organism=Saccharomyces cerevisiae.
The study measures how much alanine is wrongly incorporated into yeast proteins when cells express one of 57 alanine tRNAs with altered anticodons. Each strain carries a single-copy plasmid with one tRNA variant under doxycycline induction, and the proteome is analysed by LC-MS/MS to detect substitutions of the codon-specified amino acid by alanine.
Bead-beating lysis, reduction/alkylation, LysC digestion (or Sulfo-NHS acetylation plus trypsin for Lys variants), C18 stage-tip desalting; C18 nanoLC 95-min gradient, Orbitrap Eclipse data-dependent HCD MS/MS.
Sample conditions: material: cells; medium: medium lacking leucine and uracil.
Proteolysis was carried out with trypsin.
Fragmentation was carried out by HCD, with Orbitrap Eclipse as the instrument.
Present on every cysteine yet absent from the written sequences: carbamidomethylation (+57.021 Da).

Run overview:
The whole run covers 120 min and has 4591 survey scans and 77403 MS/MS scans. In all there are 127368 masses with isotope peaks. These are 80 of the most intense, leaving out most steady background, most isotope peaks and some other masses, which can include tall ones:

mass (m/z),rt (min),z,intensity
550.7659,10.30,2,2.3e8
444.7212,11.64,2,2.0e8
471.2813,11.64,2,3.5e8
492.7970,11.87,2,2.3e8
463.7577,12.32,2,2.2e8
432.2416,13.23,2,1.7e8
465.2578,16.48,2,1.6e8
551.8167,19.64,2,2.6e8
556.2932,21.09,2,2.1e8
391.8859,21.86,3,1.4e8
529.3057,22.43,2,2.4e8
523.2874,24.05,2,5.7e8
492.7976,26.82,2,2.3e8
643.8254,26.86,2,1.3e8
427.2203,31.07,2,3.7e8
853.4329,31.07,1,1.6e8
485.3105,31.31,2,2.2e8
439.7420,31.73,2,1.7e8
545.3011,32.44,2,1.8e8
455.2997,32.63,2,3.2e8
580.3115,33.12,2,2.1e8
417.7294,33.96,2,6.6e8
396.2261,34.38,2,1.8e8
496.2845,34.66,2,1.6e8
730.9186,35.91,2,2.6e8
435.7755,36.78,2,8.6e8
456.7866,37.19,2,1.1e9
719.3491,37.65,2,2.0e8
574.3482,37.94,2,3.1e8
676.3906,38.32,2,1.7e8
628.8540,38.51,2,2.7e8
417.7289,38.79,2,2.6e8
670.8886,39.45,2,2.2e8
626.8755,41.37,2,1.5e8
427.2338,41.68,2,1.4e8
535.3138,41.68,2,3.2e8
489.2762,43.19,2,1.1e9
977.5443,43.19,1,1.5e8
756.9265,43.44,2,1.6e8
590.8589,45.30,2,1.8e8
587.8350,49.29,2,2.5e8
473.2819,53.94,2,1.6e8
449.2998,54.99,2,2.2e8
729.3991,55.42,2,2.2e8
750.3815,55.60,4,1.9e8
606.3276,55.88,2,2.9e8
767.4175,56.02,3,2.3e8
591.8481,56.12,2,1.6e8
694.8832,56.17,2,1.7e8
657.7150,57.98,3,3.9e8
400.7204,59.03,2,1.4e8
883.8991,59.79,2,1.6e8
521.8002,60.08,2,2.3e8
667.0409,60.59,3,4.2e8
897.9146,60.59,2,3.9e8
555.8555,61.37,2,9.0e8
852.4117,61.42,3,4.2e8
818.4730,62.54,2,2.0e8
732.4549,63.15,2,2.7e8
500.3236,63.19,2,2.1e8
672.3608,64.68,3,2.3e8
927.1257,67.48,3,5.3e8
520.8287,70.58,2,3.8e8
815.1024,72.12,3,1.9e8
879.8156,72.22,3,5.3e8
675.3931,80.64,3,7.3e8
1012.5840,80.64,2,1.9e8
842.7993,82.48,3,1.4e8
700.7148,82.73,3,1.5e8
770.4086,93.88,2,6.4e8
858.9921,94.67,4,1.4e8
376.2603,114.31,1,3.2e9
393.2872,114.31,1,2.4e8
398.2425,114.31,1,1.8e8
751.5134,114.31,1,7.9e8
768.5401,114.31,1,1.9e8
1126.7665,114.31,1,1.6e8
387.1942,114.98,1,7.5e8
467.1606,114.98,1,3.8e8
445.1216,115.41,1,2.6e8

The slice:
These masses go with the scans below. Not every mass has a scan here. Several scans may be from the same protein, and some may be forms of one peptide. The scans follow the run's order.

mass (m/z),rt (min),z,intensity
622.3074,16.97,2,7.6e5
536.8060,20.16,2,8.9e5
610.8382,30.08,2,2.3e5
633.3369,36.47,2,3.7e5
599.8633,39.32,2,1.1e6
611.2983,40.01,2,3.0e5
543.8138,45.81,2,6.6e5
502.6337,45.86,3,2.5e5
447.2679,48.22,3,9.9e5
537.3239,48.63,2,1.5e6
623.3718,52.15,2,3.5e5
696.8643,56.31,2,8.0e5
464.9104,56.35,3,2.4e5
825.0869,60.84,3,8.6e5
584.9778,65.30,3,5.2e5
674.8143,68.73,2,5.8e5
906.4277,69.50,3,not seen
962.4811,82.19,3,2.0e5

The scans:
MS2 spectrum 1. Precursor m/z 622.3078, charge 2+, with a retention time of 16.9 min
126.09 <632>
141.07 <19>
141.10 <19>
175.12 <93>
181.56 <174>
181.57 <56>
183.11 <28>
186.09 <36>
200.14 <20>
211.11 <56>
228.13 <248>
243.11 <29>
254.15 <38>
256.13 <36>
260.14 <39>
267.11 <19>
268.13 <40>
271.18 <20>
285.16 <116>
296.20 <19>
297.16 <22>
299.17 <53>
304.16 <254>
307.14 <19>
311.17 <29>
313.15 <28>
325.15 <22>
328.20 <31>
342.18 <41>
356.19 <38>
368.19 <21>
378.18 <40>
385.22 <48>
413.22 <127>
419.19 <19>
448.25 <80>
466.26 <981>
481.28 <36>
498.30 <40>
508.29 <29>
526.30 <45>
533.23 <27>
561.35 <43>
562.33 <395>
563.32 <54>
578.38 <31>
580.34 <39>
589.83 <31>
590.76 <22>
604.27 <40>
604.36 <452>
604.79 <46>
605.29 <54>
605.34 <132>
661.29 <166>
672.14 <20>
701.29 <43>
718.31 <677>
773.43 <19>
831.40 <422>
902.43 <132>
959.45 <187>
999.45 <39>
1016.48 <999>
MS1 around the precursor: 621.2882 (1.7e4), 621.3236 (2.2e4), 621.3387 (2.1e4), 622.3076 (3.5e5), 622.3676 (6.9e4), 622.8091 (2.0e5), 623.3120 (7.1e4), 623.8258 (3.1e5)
Peptide call: GK(ac)GGALGGANDER, 0.98
Protein: Mitochondrial inner membrane m-AAA protease component YTA10 (AFG3, P39925)
Peak annotations: {"126.09": "imm(K(ac)-NH3)", "175.12": "y1", "186.09": "internal AN", "200.14": "a2", "211.11": "b2-NH3", "228.13": "b2", "243.11": "internal GAN", "268.13": "b3-NH3", "285.16": "b3", "299.17": "internal GGAL", "304.16": "y2", "325.15": "b4-NH3", "342.18": "b4", "356.19": "b9++", "385.22": "a5", "413.22": "b5", "419.19": "y3", "498.30": "a6", "508.29": "b6-H2O", "526.30": "b6", "533.23": "y4", "604.27": "y5", "661.29": "y6", "701.29": "y7-NH3", "718.31": "y7", "831.40": "y8", "902.43": "y9", "959.45": "y10", "999.45": "y11-NH3", "1016.48": "y11"}

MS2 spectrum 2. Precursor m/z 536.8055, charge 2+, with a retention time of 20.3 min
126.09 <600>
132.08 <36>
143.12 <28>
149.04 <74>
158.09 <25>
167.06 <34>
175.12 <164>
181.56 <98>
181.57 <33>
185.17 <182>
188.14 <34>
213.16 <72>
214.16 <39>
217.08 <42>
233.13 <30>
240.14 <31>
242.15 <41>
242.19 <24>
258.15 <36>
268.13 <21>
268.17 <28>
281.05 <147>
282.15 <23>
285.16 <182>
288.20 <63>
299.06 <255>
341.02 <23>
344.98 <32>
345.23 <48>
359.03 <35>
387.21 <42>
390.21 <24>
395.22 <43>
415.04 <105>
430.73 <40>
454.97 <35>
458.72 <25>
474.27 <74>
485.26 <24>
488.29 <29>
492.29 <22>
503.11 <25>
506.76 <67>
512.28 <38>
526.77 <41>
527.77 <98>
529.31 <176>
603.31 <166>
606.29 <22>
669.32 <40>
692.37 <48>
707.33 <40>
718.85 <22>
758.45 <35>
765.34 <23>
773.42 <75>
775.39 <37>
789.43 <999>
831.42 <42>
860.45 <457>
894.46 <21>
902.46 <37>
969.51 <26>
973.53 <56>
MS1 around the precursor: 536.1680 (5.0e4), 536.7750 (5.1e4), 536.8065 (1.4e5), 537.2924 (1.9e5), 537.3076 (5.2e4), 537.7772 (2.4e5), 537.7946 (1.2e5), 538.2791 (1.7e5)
Peptide call: VLSK(ac)EEK(ac)R, 0.90
Protein: Mitochondrial inner membrane m-AAA protease component YTA10 (AFG3, P39925)
Peak annotations: {"126.09": "imm(K(ac)-NH3)", "143.12": "imm(K(ac))", "158.09": "y1-NH3", "175.12": "y1", "185.17": "a2", "213.16": "b2", "345.23": "y2", "387.21": "y5++", "430.73": "y6++", "474.27": "y3", "603.31": "y4", "773.42": "y5", "860.45": "y6", "973.53": "y7"}

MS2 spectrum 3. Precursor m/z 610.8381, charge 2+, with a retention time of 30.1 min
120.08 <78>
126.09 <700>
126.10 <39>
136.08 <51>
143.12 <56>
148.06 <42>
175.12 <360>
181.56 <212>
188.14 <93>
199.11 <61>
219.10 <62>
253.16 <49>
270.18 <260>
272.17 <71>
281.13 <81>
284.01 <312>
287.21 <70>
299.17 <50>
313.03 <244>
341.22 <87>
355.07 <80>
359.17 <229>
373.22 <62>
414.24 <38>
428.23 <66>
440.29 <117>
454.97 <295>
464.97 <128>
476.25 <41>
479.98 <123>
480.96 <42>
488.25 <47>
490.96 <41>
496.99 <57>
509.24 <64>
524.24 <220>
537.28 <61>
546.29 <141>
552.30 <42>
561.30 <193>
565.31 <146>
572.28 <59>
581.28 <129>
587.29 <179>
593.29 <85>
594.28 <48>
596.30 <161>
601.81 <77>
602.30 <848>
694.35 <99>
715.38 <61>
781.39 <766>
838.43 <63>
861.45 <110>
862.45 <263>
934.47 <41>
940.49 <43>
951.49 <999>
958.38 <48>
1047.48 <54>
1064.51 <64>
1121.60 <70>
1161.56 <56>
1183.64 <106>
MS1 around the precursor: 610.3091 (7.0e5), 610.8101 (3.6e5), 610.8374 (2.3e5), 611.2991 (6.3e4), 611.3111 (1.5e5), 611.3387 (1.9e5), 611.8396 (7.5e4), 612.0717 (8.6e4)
Peptide call: VK(ac)K(ac)SEYNLR, 0.90
Protein: DNA damage-binding protein CMR1 (CMR1, Q12510)
Peak annotations: {"126.09": "imm(K(ac)-NH3)", "136.08": "imm(Y)", "143.12": "imm(K(ac))", "175.12": "y1", "253.16": "b2-NH3", "270.18": "b2", "440.29": "b3", "476.25": "y7++", "552.30": "y8-H2O++", "561.30": "y8++", "565.31": "y4", "694.35": "y5", "781.39": "y6", "934.47": "y7-NH3", "951.49": "y7", "1121.60": "y8"}

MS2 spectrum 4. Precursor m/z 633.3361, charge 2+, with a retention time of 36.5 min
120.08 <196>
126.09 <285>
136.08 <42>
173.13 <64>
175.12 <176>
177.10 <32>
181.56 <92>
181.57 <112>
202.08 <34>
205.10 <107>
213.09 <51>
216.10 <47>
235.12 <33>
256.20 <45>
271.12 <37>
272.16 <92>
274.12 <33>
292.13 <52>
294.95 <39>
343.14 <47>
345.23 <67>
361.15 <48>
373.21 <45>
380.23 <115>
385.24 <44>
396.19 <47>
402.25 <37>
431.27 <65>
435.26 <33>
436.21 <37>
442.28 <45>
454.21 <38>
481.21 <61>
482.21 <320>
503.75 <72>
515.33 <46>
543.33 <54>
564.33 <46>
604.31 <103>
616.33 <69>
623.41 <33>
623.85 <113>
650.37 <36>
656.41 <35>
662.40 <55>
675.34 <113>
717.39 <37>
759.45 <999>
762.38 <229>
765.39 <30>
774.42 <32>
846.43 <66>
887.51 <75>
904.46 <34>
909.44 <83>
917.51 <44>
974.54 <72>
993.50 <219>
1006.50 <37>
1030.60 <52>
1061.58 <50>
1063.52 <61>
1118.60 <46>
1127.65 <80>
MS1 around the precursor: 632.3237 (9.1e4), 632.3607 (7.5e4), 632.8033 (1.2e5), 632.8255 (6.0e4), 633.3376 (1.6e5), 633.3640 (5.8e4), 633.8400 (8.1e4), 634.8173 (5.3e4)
Peptide call: FGSSQPFK(ac)K(ac)R, 0.90
Protein: Cleavage factor two protein 2 (CFT2, Q12102)
Peak annotations: {"120.08": "imm(F)", "126.09": "imm(K(ac)-NH3)", "175.12": "y1", "177.10": "a2", "205.10": "b2", "274.12": "b3-H2O", "292.13": "b3", "345.23": "y2", "361.15": "b4-H2O", "380.23": "y5++", "515.33": "y3", "662.40": "y4", "759.45": "y5", "887.51": "y6", "974.54": "y7", "1061.58": "y8", "1118.60": "y9"}

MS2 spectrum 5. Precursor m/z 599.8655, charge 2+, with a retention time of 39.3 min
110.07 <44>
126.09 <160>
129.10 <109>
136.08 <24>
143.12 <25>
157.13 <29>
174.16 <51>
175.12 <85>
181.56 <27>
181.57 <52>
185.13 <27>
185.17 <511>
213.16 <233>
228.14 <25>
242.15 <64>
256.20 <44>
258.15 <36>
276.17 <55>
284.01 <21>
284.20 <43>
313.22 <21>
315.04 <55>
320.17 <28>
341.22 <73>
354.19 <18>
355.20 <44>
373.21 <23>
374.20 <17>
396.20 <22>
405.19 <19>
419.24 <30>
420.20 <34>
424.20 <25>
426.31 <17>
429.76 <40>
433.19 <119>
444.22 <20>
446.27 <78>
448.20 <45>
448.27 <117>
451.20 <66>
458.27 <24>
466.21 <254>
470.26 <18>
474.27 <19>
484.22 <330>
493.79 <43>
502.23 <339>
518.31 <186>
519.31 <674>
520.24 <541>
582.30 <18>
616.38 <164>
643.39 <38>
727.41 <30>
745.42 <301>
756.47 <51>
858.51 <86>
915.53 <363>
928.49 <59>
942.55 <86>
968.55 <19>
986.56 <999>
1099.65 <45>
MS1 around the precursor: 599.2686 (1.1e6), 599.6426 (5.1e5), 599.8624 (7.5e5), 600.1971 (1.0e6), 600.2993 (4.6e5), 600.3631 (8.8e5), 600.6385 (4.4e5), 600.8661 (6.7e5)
Peptide call: VIAGLEK(ac)K(ac)TR, 0.90
Protein: Mitochondrial inner membrane m-AAA protease component YTA10 (AFG3, P39925)
Peak annotations: {"126.09": "imm(K(ac)-NH3)", "143.12": "imm(K(ac))", "157.13": "internal IA-CO", "175.12": "y1", "185.13": "internal IA", "185.17": "a2", "213.16": "b2", "242.15": "internal IAG", "256.20": "a3", "276.17": "y2", "284.20": "b3", "313.22": "a4", "341.22": "b4", "373.21": "y5++", "429.76": "y6++", "446.27": "y3", "458.27": "y7++", "470.26": "internal EK(ac)K(ac)", "493.79": "y8++", "616.38": "y4", "727.41": "y5-H2O", "745.42": "y5", "858.51": "y6", "915.53": "y7", "968.55": "y8-H2O", "986.56": "y8", "1099.65": "y9"}

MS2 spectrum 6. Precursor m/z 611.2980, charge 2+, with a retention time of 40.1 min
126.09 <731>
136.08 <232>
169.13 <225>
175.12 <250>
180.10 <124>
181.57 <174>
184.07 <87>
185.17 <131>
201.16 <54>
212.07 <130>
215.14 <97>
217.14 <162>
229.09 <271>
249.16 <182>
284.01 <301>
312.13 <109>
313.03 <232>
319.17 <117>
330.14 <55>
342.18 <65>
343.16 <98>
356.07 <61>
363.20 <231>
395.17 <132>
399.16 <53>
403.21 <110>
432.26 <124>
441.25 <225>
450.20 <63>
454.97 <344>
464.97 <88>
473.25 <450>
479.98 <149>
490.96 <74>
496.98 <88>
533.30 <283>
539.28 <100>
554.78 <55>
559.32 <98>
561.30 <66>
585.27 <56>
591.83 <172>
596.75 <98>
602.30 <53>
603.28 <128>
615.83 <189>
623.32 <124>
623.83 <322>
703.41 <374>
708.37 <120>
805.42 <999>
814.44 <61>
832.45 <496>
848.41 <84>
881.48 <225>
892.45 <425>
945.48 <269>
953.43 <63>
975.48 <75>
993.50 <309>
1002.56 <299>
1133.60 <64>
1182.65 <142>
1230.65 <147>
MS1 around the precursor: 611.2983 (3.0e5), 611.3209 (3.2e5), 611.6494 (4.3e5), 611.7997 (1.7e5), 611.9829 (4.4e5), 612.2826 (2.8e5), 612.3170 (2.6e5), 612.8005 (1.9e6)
Peptide call: NNTSPFEIGSR, 0.99
Protein: Cleavage factor two protein 2 (CFT2, Q12102)
Peak annotations: {"175.12": "y1", "212.07": "b2-NH3", "229.09": "b2", "312.13": "b3-H2O", "319.17": "y3", "330.14": "b3", "399.16": "b4-H2O", "403.21": "y7++", "432.26": "y4", "561.30": "y5", "708.37": "y6", "805.42": "y7", "892.45": "y8", "993.50": "y9"}

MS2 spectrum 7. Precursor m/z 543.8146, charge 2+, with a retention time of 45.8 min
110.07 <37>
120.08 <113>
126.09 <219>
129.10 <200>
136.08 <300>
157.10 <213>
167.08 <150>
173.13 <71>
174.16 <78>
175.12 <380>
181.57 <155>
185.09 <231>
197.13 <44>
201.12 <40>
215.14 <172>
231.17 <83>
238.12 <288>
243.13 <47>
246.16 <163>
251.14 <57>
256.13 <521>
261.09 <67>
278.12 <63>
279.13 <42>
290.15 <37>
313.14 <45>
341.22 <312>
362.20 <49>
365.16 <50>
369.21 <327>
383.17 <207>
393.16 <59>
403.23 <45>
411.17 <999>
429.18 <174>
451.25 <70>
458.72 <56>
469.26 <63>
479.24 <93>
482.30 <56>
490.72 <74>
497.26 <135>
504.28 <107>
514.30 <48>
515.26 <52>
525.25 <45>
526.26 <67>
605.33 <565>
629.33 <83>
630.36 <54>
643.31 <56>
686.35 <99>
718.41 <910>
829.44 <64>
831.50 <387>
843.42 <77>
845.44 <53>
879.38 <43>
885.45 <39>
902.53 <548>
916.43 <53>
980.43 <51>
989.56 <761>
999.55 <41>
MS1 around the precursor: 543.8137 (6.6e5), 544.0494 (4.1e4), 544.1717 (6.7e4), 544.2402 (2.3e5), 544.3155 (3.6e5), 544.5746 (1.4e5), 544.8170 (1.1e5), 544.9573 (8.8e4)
Peptide call: PSAIITTLDR, 0.99
Protein: Cleavage factor two protein 2 (CFT2, Q12102)
Peak annotations: {"157.10": "a2", "167.08": "b2-H2O", "175.12": "y1", "185.09": "b2", "197.13": "internal IT-H2O", "215.14": "internal IT", "238.12": "b3-H2O", "256.13": "b3", "290.15": "y2", "341.22": "a4", "369.21": "b4", "403.23": "y3", "482.30": "b5", "504.28": "y4", "605.33": "y5", "718.41": "y6", "831.50": "y7", "902.53": "y8", "989.56": "y9"}

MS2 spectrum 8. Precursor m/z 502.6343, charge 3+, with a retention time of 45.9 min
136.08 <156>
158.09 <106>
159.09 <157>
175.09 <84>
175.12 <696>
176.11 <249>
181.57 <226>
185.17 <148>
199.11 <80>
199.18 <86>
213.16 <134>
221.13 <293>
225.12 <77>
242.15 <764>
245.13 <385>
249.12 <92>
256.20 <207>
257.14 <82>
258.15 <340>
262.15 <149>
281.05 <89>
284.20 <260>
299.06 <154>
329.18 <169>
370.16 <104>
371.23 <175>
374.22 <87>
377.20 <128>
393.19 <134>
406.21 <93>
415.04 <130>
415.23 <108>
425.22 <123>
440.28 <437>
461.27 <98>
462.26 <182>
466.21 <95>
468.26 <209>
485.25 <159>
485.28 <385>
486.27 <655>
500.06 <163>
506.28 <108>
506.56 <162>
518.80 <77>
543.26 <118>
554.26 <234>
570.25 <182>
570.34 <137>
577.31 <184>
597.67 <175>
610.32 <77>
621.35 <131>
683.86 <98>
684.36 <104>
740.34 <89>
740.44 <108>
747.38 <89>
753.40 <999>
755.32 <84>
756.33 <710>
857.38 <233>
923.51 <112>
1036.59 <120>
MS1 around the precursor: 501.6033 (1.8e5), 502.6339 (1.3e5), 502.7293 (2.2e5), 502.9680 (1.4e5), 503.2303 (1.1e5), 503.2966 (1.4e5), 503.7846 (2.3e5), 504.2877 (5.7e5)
Peptide call: SK(ac)LVLK(ac)PLHGSSR, 0.90
Protein: Cleavage factor two protein 2 (CFT2, Q12102)
Peak annotations: {"158.09": "y1-NH3", "175.12": "y1", "245.13": "y2-NH3", "258.15": "b2", "262.15": "y2", "371.23": "b3", "377.20": "y7++", "406.21": "y4", "462.26": "y8++", "518.80": "y9++", "543.26": "y5", "753.40": "y7", "923.51": "y8", "1036.59": "y9"}

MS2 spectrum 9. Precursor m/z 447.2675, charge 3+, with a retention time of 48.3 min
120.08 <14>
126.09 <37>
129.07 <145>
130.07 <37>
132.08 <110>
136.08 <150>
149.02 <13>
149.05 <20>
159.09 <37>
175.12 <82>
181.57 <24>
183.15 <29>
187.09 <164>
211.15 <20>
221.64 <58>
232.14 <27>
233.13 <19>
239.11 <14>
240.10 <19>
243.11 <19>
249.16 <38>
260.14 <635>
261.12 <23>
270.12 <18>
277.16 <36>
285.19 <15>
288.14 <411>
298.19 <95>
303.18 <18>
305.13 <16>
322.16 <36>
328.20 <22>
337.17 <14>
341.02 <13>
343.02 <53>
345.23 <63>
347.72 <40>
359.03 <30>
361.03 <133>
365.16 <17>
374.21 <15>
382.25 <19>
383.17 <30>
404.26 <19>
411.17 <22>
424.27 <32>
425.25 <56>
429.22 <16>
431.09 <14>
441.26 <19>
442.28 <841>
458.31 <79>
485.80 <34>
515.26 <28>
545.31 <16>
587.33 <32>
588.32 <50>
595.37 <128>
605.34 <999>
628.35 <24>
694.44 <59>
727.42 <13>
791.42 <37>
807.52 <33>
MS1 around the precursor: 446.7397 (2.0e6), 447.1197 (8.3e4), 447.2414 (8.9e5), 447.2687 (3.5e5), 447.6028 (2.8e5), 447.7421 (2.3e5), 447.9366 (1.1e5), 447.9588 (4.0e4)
Peptide call: QQIYLVHLK(ac)R, 0.99
Protein: Mitochondrial inner membrane m-AAA protease component YTA10 (AFG3, P39925)
Peak annotations: {"126.09": "imm(K(ac)-NH3)", "136.08": "imm(Y)", "175.12": "y1", "239.11": "b2-H2O", "240.10": "b2-NH3", "298.19": "y4++", "328.20": "y2-NH3", "345.23": "y2", "347.72": "y5++", "404.26": "y6++", "441.26": "precursor-H2O+++", "458.31": "y3", "485.80": "y7++", "515.26": "b4-H2O", "595.37": "y4", "628.35": "b5-H2O", "694.44": "y5", "727.42": "b6-H2O", "807.52": "y6"}

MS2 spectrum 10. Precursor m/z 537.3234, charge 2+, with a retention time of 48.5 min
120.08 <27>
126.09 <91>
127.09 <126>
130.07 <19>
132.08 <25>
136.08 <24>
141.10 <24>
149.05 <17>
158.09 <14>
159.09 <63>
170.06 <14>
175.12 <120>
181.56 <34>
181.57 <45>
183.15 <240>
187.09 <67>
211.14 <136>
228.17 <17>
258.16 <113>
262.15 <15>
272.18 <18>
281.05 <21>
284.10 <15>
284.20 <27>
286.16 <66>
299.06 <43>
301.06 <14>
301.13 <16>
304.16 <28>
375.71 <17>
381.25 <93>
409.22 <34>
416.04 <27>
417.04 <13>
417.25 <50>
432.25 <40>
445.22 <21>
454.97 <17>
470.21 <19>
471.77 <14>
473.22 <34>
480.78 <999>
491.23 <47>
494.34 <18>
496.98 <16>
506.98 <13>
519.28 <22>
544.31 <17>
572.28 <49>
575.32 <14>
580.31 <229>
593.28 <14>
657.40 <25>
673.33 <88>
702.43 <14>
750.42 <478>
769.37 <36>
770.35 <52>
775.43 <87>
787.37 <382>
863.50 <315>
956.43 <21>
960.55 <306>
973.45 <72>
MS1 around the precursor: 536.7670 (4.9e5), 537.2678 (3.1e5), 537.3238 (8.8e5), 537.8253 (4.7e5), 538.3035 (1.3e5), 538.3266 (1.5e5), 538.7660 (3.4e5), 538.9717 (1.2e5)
Peptide call: IPIK(ac)YIER, 0.99
Protein: Mitochondrial inner membrane m-AAA protease component YTA10 (AFG3, P39925)
Peak annotations: {"126.09": "imm(K(ac)-NH3)", "136.08": "imm(Y)", "158.09": "y1-NH3", "175.12": "y1", "183.15": "a2", "211.14": "b2", "284.20": "internal IK(ac)", "304.16": "y2", "375.71": "y5++", "381.25": "internal PIK(ac)", "417.25": "y3", "432.25": "y6++", "471.77": "y7-H2O++", "480.78": "y7++", "494.34": "b4", "544.31": "internal PIK(ac)Y", "580.31": "y4", "657.40": "b5", "750.42": "y5", "863.50": "y6", "960.55": "y7"}

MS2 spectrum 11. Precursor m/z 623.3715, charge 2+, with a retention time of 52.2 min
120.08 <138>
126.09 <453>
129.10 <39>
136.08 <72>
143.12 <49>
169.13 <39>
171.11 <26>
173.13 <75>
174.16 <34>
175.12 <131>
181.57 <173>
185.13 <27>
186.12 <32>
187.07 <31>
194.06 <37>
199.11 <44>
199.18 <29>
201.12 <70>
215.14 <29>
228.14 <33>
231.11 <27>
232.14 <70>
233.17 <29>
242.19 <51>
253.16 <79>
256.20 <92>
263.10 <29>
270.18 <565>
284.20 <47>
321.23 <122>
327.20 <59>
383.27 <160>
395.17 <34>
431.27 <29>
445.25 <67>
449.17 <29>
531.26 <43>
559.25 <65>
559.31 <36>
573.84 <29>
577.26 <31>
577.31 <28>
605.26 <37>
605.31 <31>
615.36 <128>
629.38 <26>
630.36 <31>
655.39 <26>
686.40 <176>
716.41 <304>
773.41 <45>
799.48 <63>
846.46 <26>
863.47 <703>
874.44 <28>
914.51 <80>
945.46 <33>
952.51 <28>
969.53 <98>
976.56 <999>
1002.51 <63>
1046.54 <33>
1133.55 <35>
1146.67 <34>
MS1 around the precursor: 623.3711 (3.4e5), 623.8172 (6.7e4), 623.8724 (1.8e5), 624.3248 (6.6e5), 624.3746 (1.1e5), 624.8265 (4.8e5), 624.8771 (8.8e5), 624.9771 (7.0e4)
Peptide call: VK(ac)LFTK(ac)NVGR, 0.90
Protein: DNA damage-binding protein CMR1 (CMR1, Q12510)
Peak annotations: {"120.08": "imm(F)", "126.09": "imm(K(ac)-NH3)", "143.12": "imm(K(ac))", "175.12": "y1", "232.14": "y2", "242.19": "a2", "253.16": "b2-NH3", "256.20": "internal K(ac)L-CO", "270.18": "b2", "284.20": "internal K(ac)L", "383.27": "b3", "431.27": "internal K(ac)LF", "445.25": "y4", "573.84": "y9++", "615.36": "y5", "716.41": "y6", "863.47": "y7", "976.56": "y8", "1146.67": "y9"}

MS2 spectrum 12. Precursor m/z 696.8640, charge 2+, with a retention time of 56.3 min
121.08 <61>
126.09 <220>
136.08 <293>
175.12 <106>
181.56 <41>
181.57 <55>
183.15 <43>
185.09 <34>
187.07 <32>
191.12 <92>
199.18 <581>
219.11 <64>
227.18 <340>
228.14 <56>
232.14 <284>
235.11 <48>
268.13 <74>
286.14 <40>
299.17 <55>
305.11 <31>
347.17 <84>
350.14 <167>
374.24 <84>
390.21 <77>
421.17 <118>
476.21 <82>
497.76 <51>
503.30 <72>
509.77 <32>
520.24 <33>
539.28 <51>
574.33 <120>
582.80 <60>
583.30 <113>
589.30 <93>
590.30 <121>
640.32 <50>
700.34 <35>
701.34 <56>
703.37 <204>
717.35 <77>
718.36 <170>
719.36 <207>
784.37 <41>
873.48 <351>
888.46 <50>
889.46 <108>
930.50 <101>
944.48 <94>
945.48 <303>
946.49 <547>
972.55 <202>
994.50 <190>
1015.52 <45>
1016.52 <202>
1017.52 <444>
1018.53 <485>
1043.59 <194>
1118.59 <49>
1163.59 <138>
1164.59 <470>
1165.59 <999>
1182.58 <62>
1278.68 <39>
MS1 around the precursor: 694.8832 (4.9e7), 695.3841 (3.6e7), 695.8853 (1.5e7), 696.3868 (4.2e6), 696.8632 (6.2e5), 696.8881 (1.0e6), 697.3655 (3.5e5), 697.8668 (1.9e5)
Peptide call: DAYAVK(ac)EALTNR, 0.99
Protein: Vacuolar protein sorting-associated protein 17 (VPS17, P32913)
Peak annotations: {"126.09": "imm(K(ac)-NH3)", "136.08": "imm(Y)", "175.12": "y1", "187.07": "b2", "350.14": "b3", "390.21": "y3", "421.17": "b4", "503.30": "y4", "520.24": "b5", "574.33": "y5", "703.37": "y6", "873.48": "y7", "972.55": "y8", "1043.59": "y9"}

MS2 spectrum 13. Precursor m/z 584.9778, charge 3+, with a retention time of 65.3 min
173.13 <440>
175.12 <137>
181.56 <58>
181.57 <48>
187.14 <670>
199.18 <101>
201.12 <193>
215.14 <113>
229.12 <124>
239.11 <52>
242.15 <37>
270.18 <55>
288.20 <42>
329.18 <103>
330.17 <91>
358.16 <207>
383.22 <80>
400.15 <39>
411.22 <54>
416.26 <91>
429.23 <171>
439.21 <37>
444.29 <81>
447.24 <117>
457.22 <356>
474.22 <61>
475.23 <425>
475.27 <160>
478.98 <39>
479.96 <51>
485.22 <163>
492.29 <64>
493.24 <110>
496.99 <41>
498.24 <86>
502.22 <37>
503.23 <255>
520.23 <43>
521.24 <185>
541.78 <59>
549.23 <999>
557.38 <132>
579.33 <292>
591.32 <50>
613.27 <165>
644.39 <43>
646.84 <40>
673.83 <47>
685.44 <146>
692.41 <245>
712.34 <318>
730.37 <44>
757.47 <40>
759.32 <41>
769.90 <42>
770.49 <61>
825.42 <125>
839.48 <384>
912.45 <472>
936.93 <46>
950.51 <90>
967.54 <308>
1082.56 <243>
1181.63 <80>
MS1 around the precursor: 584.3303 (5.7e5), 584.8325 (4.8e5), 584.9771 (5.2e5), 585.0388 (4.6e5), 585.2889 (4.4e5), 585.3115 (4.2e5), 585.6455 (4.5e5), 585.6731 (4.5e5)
Peptide call: TIDLEVK(ac)SIVDDAHR, 0.99
Protein: Mitochondrial inner membrane m-AAA protease component YTA10 (AFG3, P39925)
Peak annotations: {"175.12": "y1", "187.14": "a2", "215.14": "b2", "330.17": "b3", "358.16": "internal DLE", "383.22": "y3", "498.24": "y4", "541.78": "y9++", "591.32": "y10++", "613.27": "y5", "646.84": "y11-H2O++", "712.34": "y6", "769.90": "y13++", "825.42": "y7", "912.45": "y8", "1082.56": "y9", "1181.63": "y10"}
Probably co-isolated: SIQFIYQLR, charge 2, m/z 584.33; its peaks: b2 201.12, y2 288.20, b3 329.18, y3 416.26, y4 579.33, y5 692.41, y6 839.48, y7 967.54

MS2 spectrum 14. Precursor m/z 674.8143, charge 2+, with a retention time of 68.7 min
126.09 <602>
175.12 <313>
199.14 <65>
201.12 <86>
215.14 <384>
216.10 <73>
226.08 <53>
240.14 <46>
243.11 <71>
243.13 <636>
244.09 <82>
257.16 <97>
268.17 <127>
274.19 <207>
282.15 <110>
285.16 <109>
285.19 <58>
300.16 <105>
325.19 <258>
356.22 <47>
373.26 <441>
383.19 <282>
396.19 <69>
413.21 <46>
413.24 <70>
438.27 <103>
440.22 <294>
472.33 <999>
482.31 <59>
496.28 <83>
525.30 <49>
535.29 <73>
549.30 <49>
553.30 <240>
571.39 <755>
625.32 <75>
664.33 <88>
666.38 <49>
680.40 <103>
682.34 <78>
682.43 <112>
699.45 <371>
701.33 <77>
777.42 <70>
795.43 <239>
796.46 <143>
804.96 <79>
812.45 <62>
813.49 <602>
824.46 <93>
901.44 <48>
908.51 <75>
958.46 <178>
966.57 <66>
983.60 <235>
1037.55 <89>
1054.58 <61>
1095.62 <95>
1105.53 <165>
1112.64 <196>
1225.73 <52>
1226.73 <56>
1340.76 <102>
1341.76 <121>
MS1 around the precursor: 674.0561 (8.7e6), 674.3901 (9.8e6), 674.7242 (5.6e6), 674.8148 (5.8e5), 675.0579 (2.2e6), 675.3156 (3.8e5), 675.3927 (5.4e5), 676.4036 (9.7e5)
Peptide call: NEFGSLSEYFR, 0.90
Protein: Mitochondrial inner membrane m-AAA protease component YTA10 (AFG3, P39925)
Peak annotations: {"175.12": "y1", "216.10": "a2", "226.08": "b2-H2O", "244.09": "b2", "701.33": "y5", "901.44": "y7", "958.46": "y8", "1105.53": "y9"}

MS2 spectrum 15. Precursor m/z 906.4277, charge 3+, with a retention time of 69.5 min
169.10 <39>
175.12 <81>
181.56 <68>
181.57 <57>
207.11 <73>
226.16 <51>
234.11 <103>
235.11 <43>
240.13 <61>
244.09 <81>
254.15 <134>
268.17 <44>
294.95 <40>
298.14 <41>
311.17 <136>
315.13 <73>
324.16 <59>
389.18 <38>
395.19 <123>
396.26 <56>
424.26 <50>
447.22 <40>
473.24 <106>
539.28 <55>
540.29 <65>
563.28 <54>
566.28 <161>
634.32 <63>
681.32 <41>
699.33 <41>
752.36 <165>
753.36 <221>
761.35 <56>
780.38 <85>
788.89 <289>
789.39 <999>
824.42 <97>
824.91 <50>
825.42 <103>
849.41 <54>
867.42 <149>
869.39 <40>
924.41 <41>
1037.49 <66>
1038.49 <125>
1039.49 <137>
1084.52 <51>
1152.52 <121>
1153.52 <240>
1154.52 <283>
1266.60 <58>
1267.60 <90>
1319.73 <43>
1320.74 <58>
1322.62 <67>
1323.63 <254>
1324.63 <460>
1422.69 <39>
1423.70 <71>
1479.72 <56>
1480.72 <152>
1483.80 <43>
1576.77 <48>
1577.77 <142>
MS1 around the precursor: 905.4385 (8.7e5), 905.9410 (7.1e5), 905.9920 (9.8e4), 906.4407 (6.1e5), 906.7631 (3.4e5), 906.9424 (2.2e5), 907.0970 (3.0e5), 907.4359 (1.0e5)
Peptide call: NEAFEK(ac)YLDPK(ac)SNTEPPEAPAATN, 0.40 / another sequence or form, 0.60
Protein: Mitochondrial inner membrane m-AAA protease component YTA10 (AFG3, P39925), if the peptide is right
Peak annotations: {"234.11": "y2", "244.09": "b2", "315.13": "b3", "473.24": "y5", "752.36": "y8-H2O", "761.35": "b6", "849.41": "y9-H2O", "867.42": "y9", "924.41": "b7", "1037.49": "b8", "1152.52": "b9"}

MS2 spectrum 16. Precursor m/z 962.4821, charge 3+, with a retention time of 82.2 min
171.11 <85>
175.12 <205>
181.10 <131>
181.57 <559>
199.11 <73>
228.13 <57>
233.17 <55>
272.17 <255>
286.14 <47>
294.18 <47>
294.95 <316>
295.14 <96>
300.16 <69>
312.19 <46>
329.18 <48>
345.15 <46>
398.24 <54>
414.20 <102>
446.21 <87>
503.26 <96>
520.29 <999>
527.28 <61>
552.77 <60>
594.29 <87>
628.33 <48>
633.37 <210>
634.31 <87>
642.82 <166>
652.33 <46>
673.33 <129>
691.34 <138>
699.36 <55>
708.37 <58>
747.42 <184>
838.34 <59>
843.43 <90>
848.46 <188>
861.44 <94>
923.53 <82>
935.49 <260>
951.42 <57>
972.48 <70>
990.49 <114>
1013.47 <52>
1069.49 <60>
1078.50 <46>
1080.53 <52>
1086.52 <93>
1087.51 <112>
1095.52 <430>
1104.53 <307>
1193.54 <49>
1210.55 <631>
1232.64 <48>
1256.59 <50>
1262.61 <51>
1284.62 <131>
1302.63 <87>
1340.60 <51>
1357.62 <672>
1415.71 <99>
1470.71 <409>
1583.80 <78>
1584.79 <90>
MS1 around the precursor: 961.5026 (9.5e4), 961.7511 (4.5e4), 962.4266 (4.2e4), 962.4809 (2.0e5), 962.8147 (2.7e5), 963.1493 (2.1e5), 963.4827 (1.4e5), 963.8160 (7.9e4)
Peptide call: FGSATGK(ac)K(ac)ENPTIIFDCSTNLPTFR, 0.90
Protein: Vacuolar protein sorting-associated protein 17 (VPS17, P32913)
Peak annotations: {"171.11": "internal PT-CO", "175.12": "y1", "181.10": "internal PT-H2O", "199.11": "internal PT", "228.13": "internal GK(ac)", "294.18": "internal PTI-H2O", "300.16": "internal K(ac)E", "312.19": "internal PTI", "329.18": "internal TGK(ac)", "345.15": "b4-H2O", "398.24": "internal GK(ac)K(ac)", "414.20": "internal K(ac)EN", "446.21": "b5-H2O", "503.26": "y4-NH3", "520.29": "y4", "527.28": "internal GK(ac)K(ac)E", "552.77": "b10++", "633.37": "y5", "642.82": "b12-H2O++", "673.33": "b7-H2O", "691.34": "b7", "699.36": "b13-H2O++", "708.37": "b13++", "747.42": "y6", "843.43": "b8-H2O", "848.46": "y7", "861.44": "b8", "935.49": "y8", "972.48": "b9-H2O", "990.49": "b9", "1078.50": "y9-NH3", "1086.52": "b10-H2O", "1087.51": "b10-NH3", "1095.52": "y9", "1104.53": "b10", "1193.54": "y10-NH3", "1210.55": "y10", "1284.62": "b12-H2O", "1302.63": "b12", "1340.60": "y11-NH3", "1357.62": "y11", "1415.71": "b13", "1470.71": "y12", "1583.80": "y13", "1584.79": "y13 M+1"}

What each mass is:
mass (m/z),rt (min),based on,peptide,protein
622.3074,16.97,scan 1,GK(ac)GGALGGANDER,AFG3
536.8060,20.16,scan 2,VLSK(ac)EEK(ac)R,AFG3
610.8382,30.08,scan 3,VK(ac)K(ac)SEYNLR,CMR1
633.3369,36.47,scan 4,FGSSQPFK(ac)K(ac)R,CFT2
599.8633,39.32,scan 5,VIAGLEK(ac)K(ac)TR,AFG3
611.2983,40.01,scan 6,NNTSPFEIGSR,CFT2
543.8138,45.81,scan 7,PSAIITTLDR,CFT2
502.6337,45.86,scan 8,SK(ac)LVLK(ac)PLHGSSR,CFT2
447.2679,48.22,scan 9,QQIYLVHLK(ac)R,AFG3
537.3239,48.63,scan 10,IPIK(ac)YIER,AFG3
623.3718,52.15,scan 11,VK(ac)LFTK(ac)NVGR,CMR1
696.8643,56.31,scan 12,DAYAVK(ac)EALTNR,VPS17
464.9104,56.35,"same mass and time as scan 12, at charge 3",DAYAVK(ac)EALTNR,VPS17
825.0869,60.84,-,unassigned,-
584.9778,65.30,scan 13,TIDLEVK(ac)SIVDDAHR,AFG3
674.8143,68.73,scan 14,NEFGSLSEYFR,AFG3
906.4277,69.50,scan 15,NEAFEK(ac)YLDPK(ac)SNTEPPEAPAATN (only a guess),"AFG3, if the peptide is right"
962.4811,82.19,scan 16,FGSATGK(ac)K(ac)ENPTIIFDCSTNLPTFR,VPS17

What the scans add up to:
- Scans 1, 2, 5, 9, 10, 13 and 14: 7 peptides of Mitochondrial inner membrane m-AAA protease component YTA10 (AFG3, P39925). These scans cover residues 102-112, 214-221, 397-409, 466-475, 536-553 and 680-694 of its 761 residues. Scan 15 may belong here too.
- Scans 3 and 11: 2 peptides of DNA damage-binding protein CMR1 (CMR1, Q12510). These scans cover residues 237-246 and 321-329 of its 522 residues.
- Scans 4, 6, 7 and 8: 4 peptides of Cleavage factor two protein 2 (CFT2, Q12102). These scans cover residues 207-226, 312-322 and 771-783 of its 859 residues.
- Scans 12 and 16: 2 peptides of Vacuolar protein sorting-associated protein 17 (VPS17, P32913). These scans cover residues 118-142 and 345-356 of its 551 residues.